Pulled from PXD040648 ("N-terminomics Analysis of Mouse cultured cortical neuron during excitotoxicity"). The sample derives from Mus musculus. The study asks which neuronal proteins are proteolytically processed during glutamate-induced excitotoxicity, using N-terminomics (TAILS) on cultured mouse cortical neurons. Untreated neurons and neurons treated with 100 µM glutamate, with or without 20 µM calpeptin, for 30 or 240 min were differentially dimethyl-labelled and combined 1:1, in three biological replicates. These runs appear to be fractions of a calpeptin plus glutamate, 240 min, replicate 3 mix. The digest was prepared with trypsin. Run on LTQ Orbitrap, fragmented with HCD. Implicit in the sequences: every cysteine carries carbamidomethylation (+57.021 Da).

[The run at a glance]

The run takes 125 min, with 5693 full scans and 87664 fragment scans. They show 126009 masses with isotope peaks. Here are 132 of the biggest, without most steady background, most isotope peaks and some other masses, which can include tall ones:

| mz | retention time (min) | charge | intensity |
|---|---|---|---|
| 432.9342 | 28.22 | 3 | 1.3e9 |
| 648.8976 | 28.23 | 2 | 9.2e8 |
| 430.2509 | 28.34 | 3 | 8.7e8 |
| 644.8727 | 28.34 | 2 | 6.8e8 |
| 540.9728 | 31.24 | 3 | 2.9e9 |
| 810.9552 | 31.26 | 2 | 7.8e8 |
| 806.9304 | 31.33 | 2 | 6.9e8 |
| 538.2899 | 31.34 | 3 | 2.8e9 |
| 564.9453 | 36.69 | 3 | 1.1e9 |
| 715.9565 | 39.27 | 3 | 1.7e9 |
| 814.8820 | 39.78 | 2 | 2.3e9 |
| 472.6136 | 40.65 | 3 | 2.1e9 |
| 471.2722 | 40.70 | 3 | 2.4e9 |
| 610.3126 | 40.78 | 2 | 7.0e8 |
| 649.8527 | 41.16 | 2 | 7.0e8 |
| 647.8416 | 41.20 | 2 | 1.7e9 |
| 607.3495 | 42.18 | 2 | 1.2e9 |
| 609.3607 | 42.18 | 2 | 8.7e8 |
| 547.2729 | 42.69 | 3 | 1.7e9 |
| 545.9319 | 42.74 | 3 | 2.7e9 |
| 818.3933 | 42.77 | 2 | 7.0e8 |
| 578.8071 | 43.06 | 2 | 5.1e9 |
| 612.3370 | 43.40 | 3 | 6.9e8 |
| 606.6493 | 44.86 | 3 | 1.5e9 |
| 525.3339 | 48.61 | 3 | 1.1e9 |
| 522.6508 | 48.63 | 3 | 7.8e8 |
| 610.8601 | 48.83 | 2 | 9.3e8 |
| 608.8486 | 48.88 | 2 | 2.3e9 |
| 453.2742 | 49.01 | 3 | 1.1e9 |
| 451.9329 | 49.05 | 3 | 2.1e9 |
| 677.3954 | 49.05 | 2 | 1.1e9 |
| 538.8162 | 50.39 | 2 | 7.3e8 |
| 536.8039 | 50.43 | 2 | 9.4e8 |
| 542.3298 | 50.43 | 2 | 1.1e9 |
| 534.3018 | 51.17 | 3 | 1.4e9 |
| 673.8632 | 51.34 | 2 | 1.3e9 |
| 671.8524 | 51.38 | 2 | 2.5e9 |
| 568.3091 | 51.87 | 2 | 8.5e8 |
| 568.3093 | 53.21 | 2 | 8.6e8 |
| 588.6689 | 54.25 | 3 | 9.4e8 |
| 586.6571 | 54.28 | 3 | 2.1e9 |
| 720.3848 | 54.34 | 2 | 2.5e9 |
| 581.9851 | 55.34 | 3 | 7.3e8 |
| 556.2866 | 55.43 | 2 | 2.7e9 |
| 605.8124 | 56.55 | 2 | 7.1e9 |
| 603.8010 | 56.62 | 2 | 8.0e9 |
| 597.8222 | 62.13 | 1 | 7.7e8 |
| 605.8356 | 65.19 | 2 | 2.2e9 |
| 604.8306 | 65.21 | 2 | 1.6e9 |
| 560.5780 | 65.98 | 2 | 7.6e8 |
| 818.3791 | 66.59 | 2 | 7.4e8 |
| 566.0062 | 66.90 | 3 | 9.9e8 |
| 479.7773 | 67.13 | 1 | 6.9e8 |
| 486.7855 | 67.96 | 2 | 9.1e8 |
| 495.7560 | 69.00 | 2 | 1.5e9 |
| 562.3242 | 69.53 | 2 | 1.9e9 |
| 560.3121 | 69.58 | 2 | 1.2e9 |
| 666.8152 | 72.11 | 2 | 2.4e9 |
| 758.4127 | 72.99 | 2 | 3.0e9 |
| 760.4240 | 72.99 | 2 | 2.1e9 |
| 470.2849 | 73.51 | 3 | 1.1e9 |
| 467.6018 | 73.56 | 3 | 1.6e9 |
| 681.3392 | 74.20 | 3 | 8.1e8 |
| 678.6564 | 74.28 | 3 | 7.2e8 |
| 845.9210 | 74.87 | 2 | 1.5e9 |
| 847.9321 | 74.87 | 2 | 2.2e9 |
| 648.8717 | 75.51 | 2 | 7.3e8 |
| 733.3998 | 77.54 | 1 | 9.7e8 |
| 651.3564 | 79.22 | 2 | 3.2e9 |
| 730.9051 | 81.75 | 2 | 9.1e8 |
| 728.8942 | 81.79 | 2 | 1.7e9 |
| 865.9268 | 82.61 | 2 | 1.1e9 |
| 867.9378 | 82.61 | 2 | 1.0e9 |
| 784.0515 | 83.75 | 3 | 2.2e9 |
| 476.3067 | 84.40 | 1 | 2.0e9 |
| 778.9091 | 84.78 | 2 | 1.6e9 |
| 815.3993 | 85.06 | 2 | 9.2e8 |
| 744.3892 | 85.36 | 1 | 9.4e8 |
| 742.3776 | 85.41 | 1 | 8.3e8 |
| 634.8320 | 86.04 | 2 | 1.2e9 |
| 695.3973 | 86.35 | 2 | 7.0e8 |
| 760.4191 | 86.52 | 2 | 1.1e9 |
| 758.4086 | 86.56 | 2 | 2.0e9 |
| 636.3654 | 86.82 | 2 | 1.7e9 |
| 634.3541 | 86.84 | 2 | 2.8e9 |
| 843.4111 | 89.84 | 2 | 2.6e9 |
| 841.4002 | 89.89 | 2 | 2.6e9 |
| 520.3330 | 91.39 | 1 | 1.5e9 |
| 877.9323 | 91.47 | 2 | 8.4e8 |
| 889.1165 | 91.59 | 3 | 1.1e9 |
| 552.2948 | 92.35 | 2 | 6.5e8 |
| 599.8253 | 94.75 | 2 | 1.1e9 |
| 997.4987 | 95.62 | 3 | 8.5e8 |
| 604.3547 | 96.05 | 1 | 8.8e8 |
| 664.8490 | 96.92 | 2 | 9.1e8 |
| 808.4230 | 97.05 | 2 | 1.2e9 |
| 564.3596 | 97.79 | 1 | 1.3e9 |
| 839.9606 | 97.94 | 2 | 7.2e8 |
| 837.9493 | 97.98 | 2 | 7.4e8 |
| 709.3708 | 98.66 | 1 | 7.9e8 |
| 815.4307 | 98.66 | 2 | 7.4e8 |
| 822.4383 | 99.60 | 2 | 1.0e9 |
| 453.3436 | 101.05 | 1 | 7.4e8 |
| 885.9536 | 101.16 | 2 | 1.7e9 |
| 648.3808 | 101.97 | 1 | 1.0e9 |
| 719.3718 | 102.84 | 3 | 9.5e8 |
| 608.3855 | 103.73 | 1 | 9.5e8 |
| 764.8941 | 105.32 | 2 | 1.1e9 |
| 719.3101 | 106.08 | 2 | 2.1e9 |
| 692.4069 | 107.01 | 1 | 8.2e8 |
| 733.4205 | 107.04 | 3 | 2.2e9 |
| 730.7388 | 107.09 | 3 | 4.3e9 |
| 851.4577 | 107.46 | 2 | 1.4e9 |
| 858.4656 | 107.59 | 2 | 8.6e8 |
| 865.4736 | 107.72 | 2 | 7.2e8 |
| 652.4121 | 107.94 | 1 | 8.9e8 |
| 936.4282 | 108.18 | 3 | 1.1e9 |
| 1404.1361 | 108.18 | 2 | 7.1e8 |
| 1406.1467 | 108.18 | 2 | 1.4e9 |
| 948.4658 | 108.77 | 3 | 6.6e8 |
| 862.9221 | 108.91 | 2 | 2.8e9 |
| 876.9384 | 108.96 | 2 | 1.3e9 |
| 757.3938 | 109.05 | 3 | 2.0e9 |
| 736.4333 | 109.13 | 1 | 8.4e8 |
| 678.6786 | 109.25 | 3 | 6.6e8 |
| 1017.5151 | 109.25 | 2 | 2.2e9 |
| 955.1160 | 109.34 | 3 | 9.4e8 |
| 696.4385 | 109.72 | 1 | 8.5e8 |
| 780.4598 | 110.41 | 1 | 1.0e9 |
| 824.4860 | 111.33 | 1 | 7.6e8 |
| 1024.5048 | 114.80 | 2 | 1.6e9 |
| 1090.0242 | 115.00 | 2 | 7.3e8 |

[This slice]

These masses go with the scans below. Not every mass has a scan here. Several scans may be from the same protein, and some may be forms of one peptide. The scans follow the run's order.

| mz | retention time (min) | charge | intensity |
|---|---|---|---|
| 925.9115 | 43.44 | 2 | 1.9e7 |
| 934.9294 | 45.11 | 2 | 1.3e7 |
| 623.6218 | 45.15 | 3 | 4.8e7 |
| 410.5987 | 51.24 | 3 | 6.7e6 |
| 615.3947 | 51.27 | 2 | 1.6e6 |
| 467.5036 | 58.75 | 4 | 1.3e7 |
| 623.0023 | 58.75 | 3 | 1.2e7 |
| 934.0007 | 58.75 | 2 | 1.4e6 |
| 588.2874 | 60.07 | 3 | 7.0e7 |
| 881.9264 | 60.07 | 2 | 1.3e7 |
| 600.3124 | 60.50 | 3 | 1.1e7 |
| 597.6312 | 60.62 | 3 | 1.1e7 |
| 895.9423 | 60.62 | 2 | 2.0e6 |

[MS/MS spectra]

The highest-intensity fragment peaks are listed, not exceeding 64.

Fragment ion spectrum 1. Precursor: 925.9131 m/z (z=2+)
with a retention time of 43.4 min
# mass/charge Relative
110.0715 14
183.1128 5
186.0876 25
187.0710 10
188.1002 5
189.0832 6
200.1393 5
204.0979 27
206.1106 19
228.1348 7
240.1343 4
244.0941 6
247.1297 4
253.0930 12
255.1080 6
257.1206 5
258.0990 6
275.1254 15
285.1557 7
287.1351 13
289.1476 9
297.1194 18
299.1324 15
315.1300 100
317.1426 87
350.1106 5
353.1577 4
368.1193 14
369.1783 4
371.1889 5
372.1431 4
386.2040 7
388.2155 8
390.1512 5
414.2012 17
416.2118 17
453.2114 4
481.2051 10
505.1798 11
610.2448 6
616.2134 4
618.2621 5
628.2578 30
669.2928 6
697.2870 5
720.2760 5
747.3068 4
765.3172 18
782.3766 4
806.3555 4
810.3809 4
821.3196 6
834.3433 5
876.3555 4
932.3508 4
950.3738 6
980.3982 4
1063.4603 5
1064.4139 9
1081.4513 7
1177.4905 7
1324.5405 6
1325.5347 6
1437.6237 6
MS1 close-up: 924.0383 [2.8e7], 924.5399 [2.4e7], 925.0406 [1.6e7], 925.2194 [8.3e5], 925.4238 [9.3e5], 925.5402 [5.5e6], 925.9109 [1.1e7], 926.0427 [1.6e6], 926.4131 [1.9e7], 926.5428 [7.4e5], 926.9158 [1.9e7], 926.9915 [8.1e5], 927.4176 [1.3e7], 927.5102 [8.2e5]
Top hit: unidentified

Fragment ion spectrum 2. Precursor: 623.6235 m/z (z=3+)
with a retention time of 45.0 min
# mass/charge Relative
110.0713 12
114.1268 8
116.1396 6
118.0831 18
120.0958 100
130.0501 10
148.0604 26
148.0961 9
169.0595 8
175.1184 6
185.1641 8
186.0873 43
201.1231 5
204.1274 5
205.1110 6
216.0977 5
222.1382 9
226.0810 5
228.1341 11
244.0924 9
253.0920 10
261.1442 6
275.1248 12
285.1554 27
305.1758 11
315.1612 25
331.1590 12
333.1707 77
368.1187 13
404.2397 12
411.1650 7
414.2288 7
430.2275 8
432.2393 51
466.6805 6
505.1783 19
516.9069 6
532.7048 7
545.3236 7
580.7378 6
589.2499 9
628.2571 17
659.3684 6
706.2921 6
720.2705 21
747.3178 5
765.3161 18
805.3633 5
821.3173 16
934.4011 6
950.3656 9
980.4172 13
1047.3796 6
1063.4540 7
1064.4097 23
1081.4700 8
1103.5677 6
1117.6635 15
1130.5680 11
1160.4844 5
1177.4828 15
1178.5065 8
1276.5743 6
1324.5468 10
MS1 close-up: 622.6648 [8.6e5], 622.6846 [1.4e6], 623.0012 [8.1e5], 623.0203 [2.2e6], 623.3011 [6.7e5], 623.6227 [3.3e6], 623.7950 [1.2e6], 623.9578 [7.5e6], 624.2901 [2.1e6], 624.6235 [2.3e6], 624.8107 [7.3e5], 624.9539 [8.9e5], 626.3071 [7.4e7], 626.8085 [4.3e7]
Top hit: [+32.0564]-DGQVINETSQHHDDLE (90%)
Peak labels:
a1: 120.0958
b3: 333.1707
b4: 432.2393
GQ internal: 186.0873
GQV internal: 285.1554
y1: 148.0604
b3-H2O: 315.1612
HHDD internal: 505.1783
y6: 765.3161
y5: 628.2571
HDD internal: 368.1187
imm H: 110.0713
HH internal: 275.1248
QV internal: 228.1341
a3: 305.1758
y1-H2O: 130.0501
HD internal: 253.0920
y11: 1324.5468
NE internal: 244.0924
b4-H2O: 414.2288
b5: 545.3236
y9-H2O: 1063.4540
b2: 205.1110
y2: 261.1442
b6: 659.3684
NE-H2O internal: 226.0810
SQ internal: 216.0977

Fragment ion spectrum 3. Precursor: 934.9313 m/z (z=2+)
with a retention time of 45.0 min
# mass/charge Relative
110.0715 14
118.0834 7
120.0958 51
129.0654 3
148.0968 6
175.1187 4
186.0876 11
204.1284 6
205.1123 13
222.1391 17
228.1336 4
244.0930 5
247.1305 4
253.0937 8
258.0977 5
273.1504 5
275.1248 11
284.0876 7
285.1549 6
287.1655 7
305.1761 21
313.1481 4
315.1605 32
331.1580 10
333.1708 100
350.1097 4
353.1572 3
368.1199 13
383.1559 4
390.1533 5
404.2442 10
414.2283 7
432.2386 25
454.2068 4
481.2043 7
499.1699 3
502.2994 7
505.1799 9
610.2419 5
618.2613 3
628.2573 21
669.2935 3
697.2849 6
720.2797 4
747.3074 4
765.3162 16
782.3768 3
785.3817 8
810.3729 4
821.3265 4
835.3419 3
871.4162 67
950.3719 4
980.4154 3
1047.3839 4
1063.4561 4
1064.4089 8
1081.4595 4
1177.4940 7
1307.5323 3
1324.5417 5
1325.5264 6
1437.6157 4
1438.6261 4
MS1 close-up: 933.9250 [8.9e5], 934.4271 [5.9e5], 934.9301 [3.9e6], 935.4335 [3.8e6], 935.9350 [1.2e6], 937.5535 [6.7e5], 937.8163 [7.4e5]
Same neutral mass as scan 2, at another charge and at about the same time. Recurring here: scan 2's b2, b3, b4, y5, y6 and y11.
Top hit: [+32.0564]-DGQVINETSQHHDDLE (90%)
Peak labels:
b3: 333.1708
a1: 120.0958
b3-H2O: 315.1605
b4: 432.2386
y5: 628.2573
a3: 305.1761
y6: 765.3162
imm H: 110.0715
HDD internal: 368.1199
b2: 205.1123
GQ internal: 186.0876
HH internal: 275.1248
a4: 404.2442
HHDD internal: 505.1799
HD internal: 253.0937
b4-H2O: 414.2283
HDDL internal: 481.2043
GQV internal: 285.1549
y5-H2O: 610.2419
y11: 1324.5417
NE internal: 244.0930
HHD internal: 390.1533
HH-CO internal: 247.1305
y12 isotope: 1438.6261
y9: 1081.4595
y12: 1437.6157
y6-H2O: 747.3074
TSQH internal: 454.2068
QV internal: 228.1336
SQH internal: 353.1572
y8: 980.4154

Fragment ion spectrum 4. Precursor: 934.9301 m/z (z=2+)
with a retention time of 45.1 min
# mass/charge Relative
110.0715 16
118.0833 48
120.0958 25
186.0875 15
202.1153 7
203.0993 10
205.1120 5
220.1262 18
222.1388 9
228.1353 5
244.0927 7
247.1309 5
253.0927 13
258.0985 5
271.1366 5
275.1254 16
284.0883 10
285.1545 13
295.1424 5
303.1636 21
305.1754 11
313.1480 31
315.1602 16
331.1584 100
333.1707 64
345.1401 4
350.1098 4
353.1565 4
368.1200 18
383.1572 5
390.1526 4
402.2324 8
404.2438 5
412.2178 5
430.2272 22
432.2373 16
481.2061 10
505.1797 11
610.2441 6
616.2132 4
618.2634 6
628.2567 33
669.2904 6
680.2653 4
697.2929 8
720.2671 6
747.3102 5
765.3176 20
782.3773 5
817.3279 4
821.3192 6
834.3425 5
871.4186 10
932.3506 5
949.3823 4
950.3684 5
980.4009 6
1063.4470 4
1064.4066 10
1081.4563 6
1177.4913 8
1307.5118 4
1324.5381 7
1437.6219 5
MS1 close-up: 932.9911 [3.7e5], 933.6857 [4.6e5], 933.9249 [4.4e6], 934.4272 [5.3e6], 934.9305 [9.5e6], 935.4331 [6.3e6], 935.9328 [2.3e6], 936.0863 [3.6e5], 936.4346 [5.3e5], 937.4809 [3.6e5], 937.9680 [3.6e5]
Same precursor as scan 3 and at about the same time. The peaks in common include scan 3's b3, b4, y5, y6, y8, y9, y11 and y12.
Top hit: [+32.0564]-DGQVINETSQHHDDLE (90%)
Peak labels:
b3: 333.1707
y5: 628.2567
a1: 120.0958
y6: 765.3176
HDD internal: 368.1200
b4: 432.2373
imm H: 110.0715
b3-H2O: 315.1602
GQV internal: 285.1545
HHDD internal: 505.1797
a3: 305.1754
HDDL internal: 481.2061
y11: 1324.5381
y5-H2O: 610.2441
y9: 1081.4563
y8: 980.4009
y6-H2O: 747.3102
b2: 205.1120
a4: 404.2438
y12: 1437.6219
HHD internal: 390.1526
NET internal: 345.1401
SQH internal: 353.1565
y9-H2O: 1063.4470
y11-NH3: 1307.5118

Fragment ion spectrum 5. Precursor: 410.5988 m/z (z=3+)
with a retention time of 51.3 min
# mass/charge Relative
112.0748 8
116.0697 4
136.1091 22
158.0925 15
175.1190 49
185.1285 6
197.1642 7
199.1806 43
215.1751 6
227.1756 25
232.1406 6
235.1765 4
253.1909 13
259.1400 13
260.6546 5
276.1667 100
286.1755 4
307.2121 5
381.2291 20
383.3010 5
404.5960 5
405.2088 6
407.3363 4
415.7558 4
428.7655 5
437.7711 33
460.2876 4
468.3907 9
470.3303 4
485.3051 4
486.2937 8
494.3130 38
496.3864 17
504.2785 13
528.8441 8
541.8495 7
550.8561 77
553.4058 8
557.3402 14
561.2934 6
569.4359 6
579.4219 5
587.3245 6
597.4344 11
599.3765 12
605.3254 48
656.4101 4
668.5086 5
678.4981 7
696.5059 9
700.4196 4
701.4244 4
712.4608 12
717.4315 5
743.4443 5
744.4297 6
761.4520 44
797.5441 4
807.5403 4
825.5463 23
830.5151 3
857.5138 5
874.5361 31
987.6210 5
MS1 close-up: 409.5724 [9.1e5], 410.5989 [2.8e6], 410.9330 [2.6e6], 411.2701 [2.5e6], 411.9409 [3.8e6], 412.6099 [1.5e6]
Top hit: [+28.0313]-TLLIK[+28.0313]TVETR (90%)
Peak labels:
y2: 276.1667
y9^2+: 550.8561
y1: 175.1190
y5: 605.3254
y6: 761.4520
LL-CO internal: 199.1806
y8^2+: 494.3130
y7^2+: 437.7711
y7: 874.5361
LL internal: 227.1756
y6^2+: 381.2291
LLIK[+28.0313] internal: 496.3864
y1-NH3: 158.0925
y2-NH3: 259.1400
y4: 504.2785
K[+28.0313]TVE internal: 486.2937
y9-H2O^2+: 541.8495
y3: 405.2088
a2: 215.1751
y6-NH3: 744.4297
y8: 987.6210
LIK[+28.0313] internal: 383.3010
y7-NH3: 857.5138
y6-H2O: 743.4443
y7-H2O^2+: 428.7655
precursor-H2O^3+: 404.5960
y8-H2O^2+: 485.3051
IK[+28.0313]TV internal: 470.3303

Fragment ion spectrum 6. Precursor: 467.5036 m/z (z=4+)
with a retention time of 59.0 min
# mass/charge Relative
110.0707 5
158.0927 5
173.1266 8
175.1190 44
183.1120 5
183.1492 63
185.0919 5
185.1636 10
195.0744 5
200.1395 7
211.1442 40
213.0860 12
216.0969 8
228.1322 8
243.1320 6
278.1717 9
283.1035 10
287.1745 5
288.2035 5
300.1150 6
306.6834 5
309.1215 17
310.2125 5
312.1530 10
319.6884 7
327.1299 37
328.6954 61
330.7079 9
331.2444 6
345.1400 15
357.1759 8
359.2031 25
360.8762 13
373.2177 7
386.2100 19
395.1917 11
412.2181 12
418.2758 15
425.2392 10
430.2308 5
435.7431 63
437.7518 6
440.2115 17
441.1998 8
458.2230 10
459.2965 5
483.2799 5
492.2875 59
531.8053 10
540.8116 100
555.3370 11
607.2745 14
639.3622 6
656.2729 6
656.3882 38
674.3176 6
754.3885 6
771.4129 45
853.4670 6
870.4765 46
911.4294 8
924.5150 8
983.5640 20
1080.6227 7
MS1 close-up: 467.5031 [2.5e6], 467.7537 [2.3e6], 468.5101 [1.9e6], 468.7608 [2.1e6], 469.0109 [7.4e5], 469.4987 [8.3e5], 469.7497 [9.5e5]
Top hit: ETNLESLPLVDTHSK[+28.0313]R (90%)
Peak labels:
y9^2+: 540.8116
LP-CO internal: 183.1492
y7^2+: 435.7431
y5^2+: 328.6954
y8^2+: 492.2875
y7: 870.4765
y6: 771.4129
y1: 175.1190
LP internal: 211.1442
y5: 656.3882
b3-H2O: 327.1299
y8: 983.5640
y6^2+: 386.2100
b4-H2O: 440.2115
b3: 345.1400
y3: 418.2758
y9^3+: 360.8762
b2-H2O: 213.0860
y4: 555.3370
PLVD internal: 425.2392
y9-H2O^2+: 531.8053
b4: 458.2230
y4^2+: 278.1717
NL internal: 228.1322
TN internal: 216.0969
NLE internal: 357.1759
b4-NH3: 441.1998
NL-CO internal: 200.1395
y5-H2O^2+: 319.6884
y9: 1080.6227
LE internal: 243.1320
y2: 331.2444
y5-NH3: 639.3622
y6-NH3: 754.3885
y8-H2O^2+: 483.2799
a4: 430.2308
PLV internal: 310.2125
y1-NH3: 158.0927
imm H: 110.0707

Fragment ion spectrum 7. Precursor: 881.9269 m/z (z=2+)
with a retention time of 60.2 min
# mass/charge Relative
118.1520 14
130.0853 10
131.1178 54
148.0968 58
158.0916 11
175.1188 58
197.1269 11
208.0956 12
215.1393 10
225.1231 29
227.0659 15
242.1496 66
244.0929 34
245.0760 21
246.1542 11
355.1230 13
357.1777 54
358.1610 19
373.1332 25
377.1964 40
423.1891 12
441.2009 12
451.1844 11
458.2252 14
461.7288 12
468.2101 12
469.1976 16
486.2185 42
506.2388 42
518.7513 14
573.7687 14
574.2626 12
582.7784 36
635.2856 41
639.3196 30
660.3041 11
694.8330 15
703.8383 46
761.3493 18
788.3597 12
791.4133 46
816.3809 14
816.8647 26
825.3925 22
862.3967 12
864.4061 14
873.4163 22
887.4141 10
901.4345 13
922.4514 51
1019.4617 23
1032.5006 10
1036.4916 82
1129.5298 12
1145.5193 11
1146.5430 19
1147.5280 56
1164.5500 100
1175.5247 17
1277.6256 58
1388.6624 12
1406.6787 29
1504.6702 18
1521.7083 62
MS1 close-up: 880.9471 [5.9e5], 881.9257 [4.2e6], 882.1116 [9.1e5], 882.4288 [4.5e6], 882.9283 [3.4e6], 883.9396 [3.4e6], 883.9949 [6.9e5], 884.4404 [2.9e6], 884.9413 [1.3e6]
Top hit: LQDEIQNMK[+28.0313]EEMAR (90%)
Peak labels:
y9: 1164.5500
y8: 1036.4916
b2: 242.1496
y12: 1521.7083
y1: 175.1188
y10: 1277.6256
y9-NH3: 1147.5280
b3: 357.1777
y7: 922.4514
y6: 791.4133
y11^2+: 703.8383
b4: 486.2185
y4: 506.2388
y5: 635.2856
y3: 377.1964
y9^2+: 582.7784
QD internal: 244.0929
y10^2+: 639.3196
y11: 1406.6787
b2-NH3: 225.1231
y13-NH3^2+: 816.8647
QDE internal: 373.1332
y8-NH3: 1019.4617
y13^2+: 825.3925
precursor-NH3^2+: 873.4163
DE internal: 245.0760
y9-H2O: 1146.5430
DEI internal: 358.1610
y12^2+: 761.3493
y12-NH3: 1504.6702
b4-NH3: 469.1976
y11-H2O^2+: 694.8330
DE-H2O internal: 227.0659
y13-H2O^2+: 816.3809
y9-H2O^2+: 573.7687
y8^2+: 518.7513
a4: 458.2252
QDE-H2O internal: 355.1230
y7^2+: 461.7288
b4-H2O: 468.2101
y9-NH3^2+: 574.2626
y11-H2O: 1388.6624
y2: 246.1542
y1-NH3: 158.0916

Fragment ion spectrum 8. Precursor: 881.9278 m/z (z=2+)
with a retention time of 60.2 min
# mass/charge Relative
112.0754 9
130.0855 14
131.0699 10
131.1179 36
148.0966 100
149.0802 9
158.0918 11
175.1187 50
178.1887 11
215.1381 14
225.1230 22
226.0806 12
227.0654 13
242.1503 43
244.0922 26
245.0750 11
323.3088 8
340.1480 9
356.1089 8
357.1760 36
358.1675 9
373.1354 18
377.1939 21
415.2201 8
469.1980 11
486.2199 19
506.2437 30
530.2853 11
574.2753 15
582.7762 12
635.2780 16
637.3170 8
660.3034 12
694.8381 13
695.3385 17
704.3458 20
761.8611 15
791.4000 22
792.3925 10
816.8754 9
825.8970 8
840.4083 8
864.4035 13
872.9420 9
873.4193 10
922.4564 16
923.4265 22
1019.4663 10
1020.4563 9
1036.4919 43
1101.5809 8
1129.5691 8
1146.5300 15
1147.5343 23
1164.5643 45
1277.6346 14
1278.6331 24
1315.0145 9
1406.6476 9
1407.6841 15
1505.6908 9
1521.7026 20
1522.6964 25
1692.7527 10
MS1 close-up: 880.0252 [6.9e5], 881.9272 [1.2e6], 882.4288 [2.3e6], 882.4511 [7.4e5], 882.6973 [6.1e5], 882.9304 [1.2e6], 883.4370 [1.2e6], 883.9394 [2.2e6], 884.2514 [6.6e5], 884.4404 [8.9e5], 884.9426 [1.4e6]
Same precursor as scan 7 and at about the same time. Recurring here: that scan's y5, y6, y7, y8, y9, y9^2+, y10 and y12.
Top hit: LQDEIQNMK[+28.0313]EEMAR (90%)
Peak labels:
y1: 175.1187
y9: 1164.5643
b2: 242.1503
y8: 1036.4919
b3: 357.1760
y4: 506.2437
QD internal: 244.0922
y12 isotope: 1522.6964
y9-NH3: 1147.5343
y6: 791.4000
b2-NH3: 225.1230
y3: 377.1939
y12: 1521.7026
b4: 486.2199
QDE internal: 373.1354
y11-NH3^2+: 695.3385
y7: 922.4564
y5: 635.2780
y9-H2O: 1146.5300
y9-NH3^2+: 574.2753
y10: 1277.6346
DE-H2O internal: 227.0654
y11-H2O^2+: 694.8381
y9^2+: 582.7762
b4-NH3: 469.1980
DE internal: 245.0750
y1-NH3: 158.0918
y8-NH3: 1019.4663
precursor-NH3^2+: 873.4193
y13-NH3^2+: 816.8754
b3-NH3: 340.1480
K[+28.0313]EE internal: 415.2201

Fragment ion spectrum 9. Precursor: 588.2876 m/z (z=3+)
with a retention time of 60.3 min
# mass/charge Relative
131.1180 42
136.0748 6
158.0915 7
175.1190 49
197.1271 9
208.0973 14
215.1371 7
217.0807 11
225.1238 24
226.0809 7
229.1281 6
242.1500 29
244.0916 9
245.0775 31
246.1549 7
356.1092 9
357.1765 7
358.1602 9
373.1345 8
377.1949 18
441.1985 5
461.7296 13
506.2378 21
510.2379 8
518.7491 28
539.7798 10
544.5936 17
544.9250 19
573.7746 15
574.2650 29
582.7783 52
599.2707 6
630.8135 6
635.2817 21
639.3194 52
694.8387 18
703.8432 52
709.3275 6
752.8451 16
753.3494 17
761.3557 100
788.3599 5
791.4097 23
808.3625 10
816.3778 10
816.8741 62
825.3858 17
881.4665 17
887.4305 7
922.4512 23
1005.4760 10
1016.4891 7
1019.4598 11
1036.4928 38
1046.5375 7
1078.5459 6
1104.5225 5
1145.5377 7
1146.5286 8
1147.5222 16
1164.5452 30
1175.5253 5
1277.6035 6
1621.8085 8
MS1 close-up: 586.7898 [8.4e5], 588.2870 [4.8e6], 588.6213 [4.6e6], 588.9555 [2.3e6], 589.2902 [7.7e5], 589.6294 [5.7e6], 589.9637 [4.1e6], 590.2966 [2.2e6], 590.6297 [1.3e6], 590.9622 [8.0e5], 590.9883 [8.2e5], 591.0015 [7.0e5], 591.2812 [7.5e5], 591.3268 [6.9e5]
Same neutral mass as scan 8, in a different charge state and at about the same time. The peaks in common include that scan's y3, y4, y5, y6, y7, y8, y9 and y9^2+.
Top hit: LQDEIQNMK[+28.0313]EEMAR (90%)
Peak labels:
y12^2+: 761.3557
y13-NH3^2+: 816.8741
y9^2+: 582.7783
y11^2+: 703.8432
y10^2+: 639.3194
y1: 175.1190
y8: 1036.4928
DE internal: 245.0775
y9: 1164.5452
y9-NH3^2+: 574.2650
b2: 242.1500
y8^2+: 518.7491
b2-NH3: 225.1238
y6: 791.4097
y7: 922.4512
y5: 635.2817
y4: 506.2378
y11-H2O^2+: 694.8387
y3: 377.1949
y12-NH3^2+ isotope: 753.3494
y13^2+: 825.3858
y9-NH3: 1147.5222
y12-NH3^2+: 752.8451
y9-H2O^2+: 573.7746
y7^2+: 461.7296
y8-NH3: 1019.4598
DE-CO internal: 217.0807
y13-H2O^2+: 816.3778
QD internal: 244.0916
DEI internal: 358.1602
y9-H2O: 1146.5286
y8-NH3^2+: 510.2379
QDE internal: 373.1345
b3: 357.1765
y2: 246.1549
y1-NH3: 158.0915
y10-NH3^2+: 630.8135
y2-NH3: 229.1281

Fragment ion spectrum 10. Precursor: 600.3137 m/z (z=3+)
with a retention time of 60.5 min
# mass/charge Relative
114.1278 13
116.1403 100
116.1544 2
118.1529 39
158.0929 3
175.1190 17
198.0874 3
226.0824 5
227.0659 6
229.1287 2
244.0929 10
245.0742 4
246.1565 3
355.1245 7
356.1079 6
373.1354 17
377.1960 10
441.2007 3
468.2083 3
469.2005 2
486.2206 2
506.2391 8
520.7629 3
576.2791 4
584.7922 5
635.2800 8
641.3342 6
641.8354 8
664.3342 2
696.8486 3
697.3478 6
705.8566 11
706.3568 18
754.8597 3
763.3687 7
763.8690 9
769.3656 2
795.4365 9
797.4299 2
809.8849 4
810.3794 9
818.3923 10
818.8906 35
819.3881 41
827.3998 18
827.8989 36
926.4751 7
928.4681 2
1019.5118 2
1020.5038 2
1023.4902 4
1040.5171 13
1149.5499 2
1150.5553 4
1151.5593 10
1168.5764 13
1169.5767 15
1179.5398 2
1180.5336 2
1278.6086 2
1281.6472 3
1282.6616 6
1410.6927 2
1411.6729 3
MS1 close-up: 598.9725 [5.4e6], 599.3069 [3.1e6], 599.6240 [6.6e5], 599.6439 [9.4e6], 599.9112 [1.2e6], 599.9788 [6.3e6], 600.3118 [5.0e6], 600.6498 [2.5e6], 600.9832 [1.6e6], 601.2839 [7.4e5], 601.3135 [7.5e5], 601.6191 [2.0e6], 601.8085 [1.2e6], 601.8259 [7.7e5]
Relative to scan 8, the neutral mass is about 36.08 Da heavier. Shared peaks include scan 8's y1, y3, y4 and y5.
Top hit: [+32.0564]-LQDEIQNMK[+32.0564]EEMAR (90%)
Peak labels:
y13-NH3^2+ isotope: 819.3881
a1: 118.1529
y13-NH3^2+: 818.8906
y13^2+: 827.3998
y11^2+ isotope: 706.3568
QDE internal: 373.1354
y1: 175.1190
y9 isotope: 1169.5767
y8: 1040.5171
y9: 1168.5764
y11^2+: 705.8566
y3: 377.1960
QD internal: 244.0929
y13-H2O^2+: 818.3923
y9-NH3: 1151.5593
y12^2+ isotope: 763.8690
y6: 795.4365
y10^2+ isotope: 641.8354
y5: 635.2800
y4: 506.2391
QDE-H2O internal: 355.1245
y12^2+: 763.3687
y7: 926.4751
y11-NH3^2+: 697.3478
y10^2+: 641.3342
y9^2+: 584.7922
y9-NH3^2+: 576.2791
y8-NH3: 1023.4902
y9-H2O: 1150.5553
y8^2+: 520.7629
y2: 246.1565
y1-NH3: 158.0929
y11-H2O^2+: 696.8486
y12-NH3^2+: 754.8597
QDEI internal: 486.2206
y11: 1410.6927
y2-NH3: 229.1287

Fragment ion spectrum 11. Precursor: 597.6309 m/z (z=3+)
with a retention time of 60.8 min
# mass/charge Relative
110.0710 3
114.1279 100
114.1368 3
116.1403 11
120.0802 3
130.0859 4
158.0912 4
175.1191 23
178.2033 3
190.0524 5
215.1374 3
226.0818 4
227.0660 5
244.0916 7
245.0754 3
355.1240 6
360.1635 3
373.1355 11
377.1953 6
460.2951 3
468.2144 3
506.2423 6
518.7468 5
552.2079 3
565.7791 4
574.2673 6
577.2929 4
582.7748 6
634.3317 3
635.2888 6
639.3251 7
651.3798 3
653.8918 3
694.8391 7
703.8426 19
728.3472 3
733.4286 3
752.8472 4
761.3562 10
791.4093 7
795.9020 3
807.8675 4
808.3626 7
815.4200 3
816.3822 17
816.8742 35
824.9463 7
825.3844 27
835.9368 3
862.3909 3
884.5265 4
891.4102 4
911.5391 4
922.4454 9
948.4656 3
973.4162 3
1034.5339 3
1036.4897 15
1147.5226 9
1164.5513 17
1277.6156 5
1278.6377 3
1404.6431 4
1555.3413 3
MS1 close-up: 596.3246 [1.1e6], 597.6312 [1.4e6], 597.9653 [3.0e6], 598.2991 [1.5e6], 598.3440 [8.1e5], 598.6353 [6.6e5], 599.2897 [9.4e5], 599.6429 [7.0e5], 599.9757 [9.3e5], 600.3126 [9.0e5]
Relative to scan 8, this peptide measures about 28.03 Da heavier. Shared peaks include scan 8's y4, y5, y6, y7, y8, y9, y9^2+ and y10.
Top hit: [+28.0313]-LQDEIQNMK[+28.0313]EEMAR (90%)
Peak labels:
a1: 114.1279
y13-NH3^2+: 816.8742
y13^2+: 825.3844
y1: 175.1191
y11^2+: 703.8426
y9: 1164.5513
y13-H2O^2+: 816.3822
y8: 1036.4897
QDE internal: 373.1355
y12^2+: 761.3562
y9-NH3: 1147.5226
y7: 922.4454
y6: 791.4093
QD internal: 244.0916
y11-H2O^2+: 694.8391
y10^2+: 639.3251
y9-NH3^2+: 574.2673
QDE-H2O internal: 355.1240
y9^2+: 582.7748
y3: 377.1953
y5: 635.2888
y4: 506.2423
y10: 1277.6156
y8^2+: 518.7468
DE-H2O internal: 227.0660
y1-NH3: 158.0912
y12-NH3^2+: 752.8472
b10-H2O^2+: 634.3317
y3-NH3: 360.1635
DE internal: 245.0754

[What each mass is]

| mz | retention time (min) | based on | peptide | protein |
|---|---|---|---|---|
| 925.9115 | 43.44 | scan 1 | unknown | - |
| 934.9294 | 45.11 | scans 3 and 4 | [+32.0564]-DGQVINETSQHHDDLE | Vim |
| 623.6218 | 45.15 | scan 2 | [+32.0564]-DGQVINETSQHHDDLE | Vim |
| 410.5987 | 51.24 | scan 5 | [+28.0313]-TLLIK[+28.0313]TVETR | Vim |
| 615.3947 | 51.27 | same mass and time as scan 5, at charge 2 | [+28.0313]-TLLIK[+28.0313]TVETR | Vim |
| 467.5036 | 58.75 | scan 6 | ETNLESLPLVDTHSK[+28.0313]R | Vim |
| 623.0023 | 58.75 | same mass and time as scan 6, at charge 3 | ETNLESLPLVDTHSK[+28.0313]R | Vim |
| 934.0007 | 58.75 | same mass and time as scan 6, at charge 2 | ETNLESLPLVDTHSK[+28.0313]R | Vim |
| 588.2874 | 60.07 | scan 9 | LQDEIQNMK[+28.0313]EEMAR | Vim |
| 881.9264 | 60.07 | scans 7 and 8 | LQDEIQNMK[+28.0313]EEMAR | Vim |
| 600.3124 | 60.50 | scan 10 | [+32.0564]-LQDEIQNMK[+32.0564]EEMAR | Vim |
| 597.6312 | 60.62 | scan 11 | [+28.0313]-LQDEIQNMK[+28.0313]EEMAR | Vim |
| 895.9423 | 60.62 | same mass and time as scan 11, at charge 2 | [+28.0313]-LQDEIQNMK[+28.0313]EEMAR | Vim |

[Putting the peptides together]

- Scans 2, 3, 4, 5, 6, 7, 8, 9, 10 and 11: 4 peptides of Vimentin (Vim, P20152). These scans cover residues 365-378 and 425-466 of its 466 residues.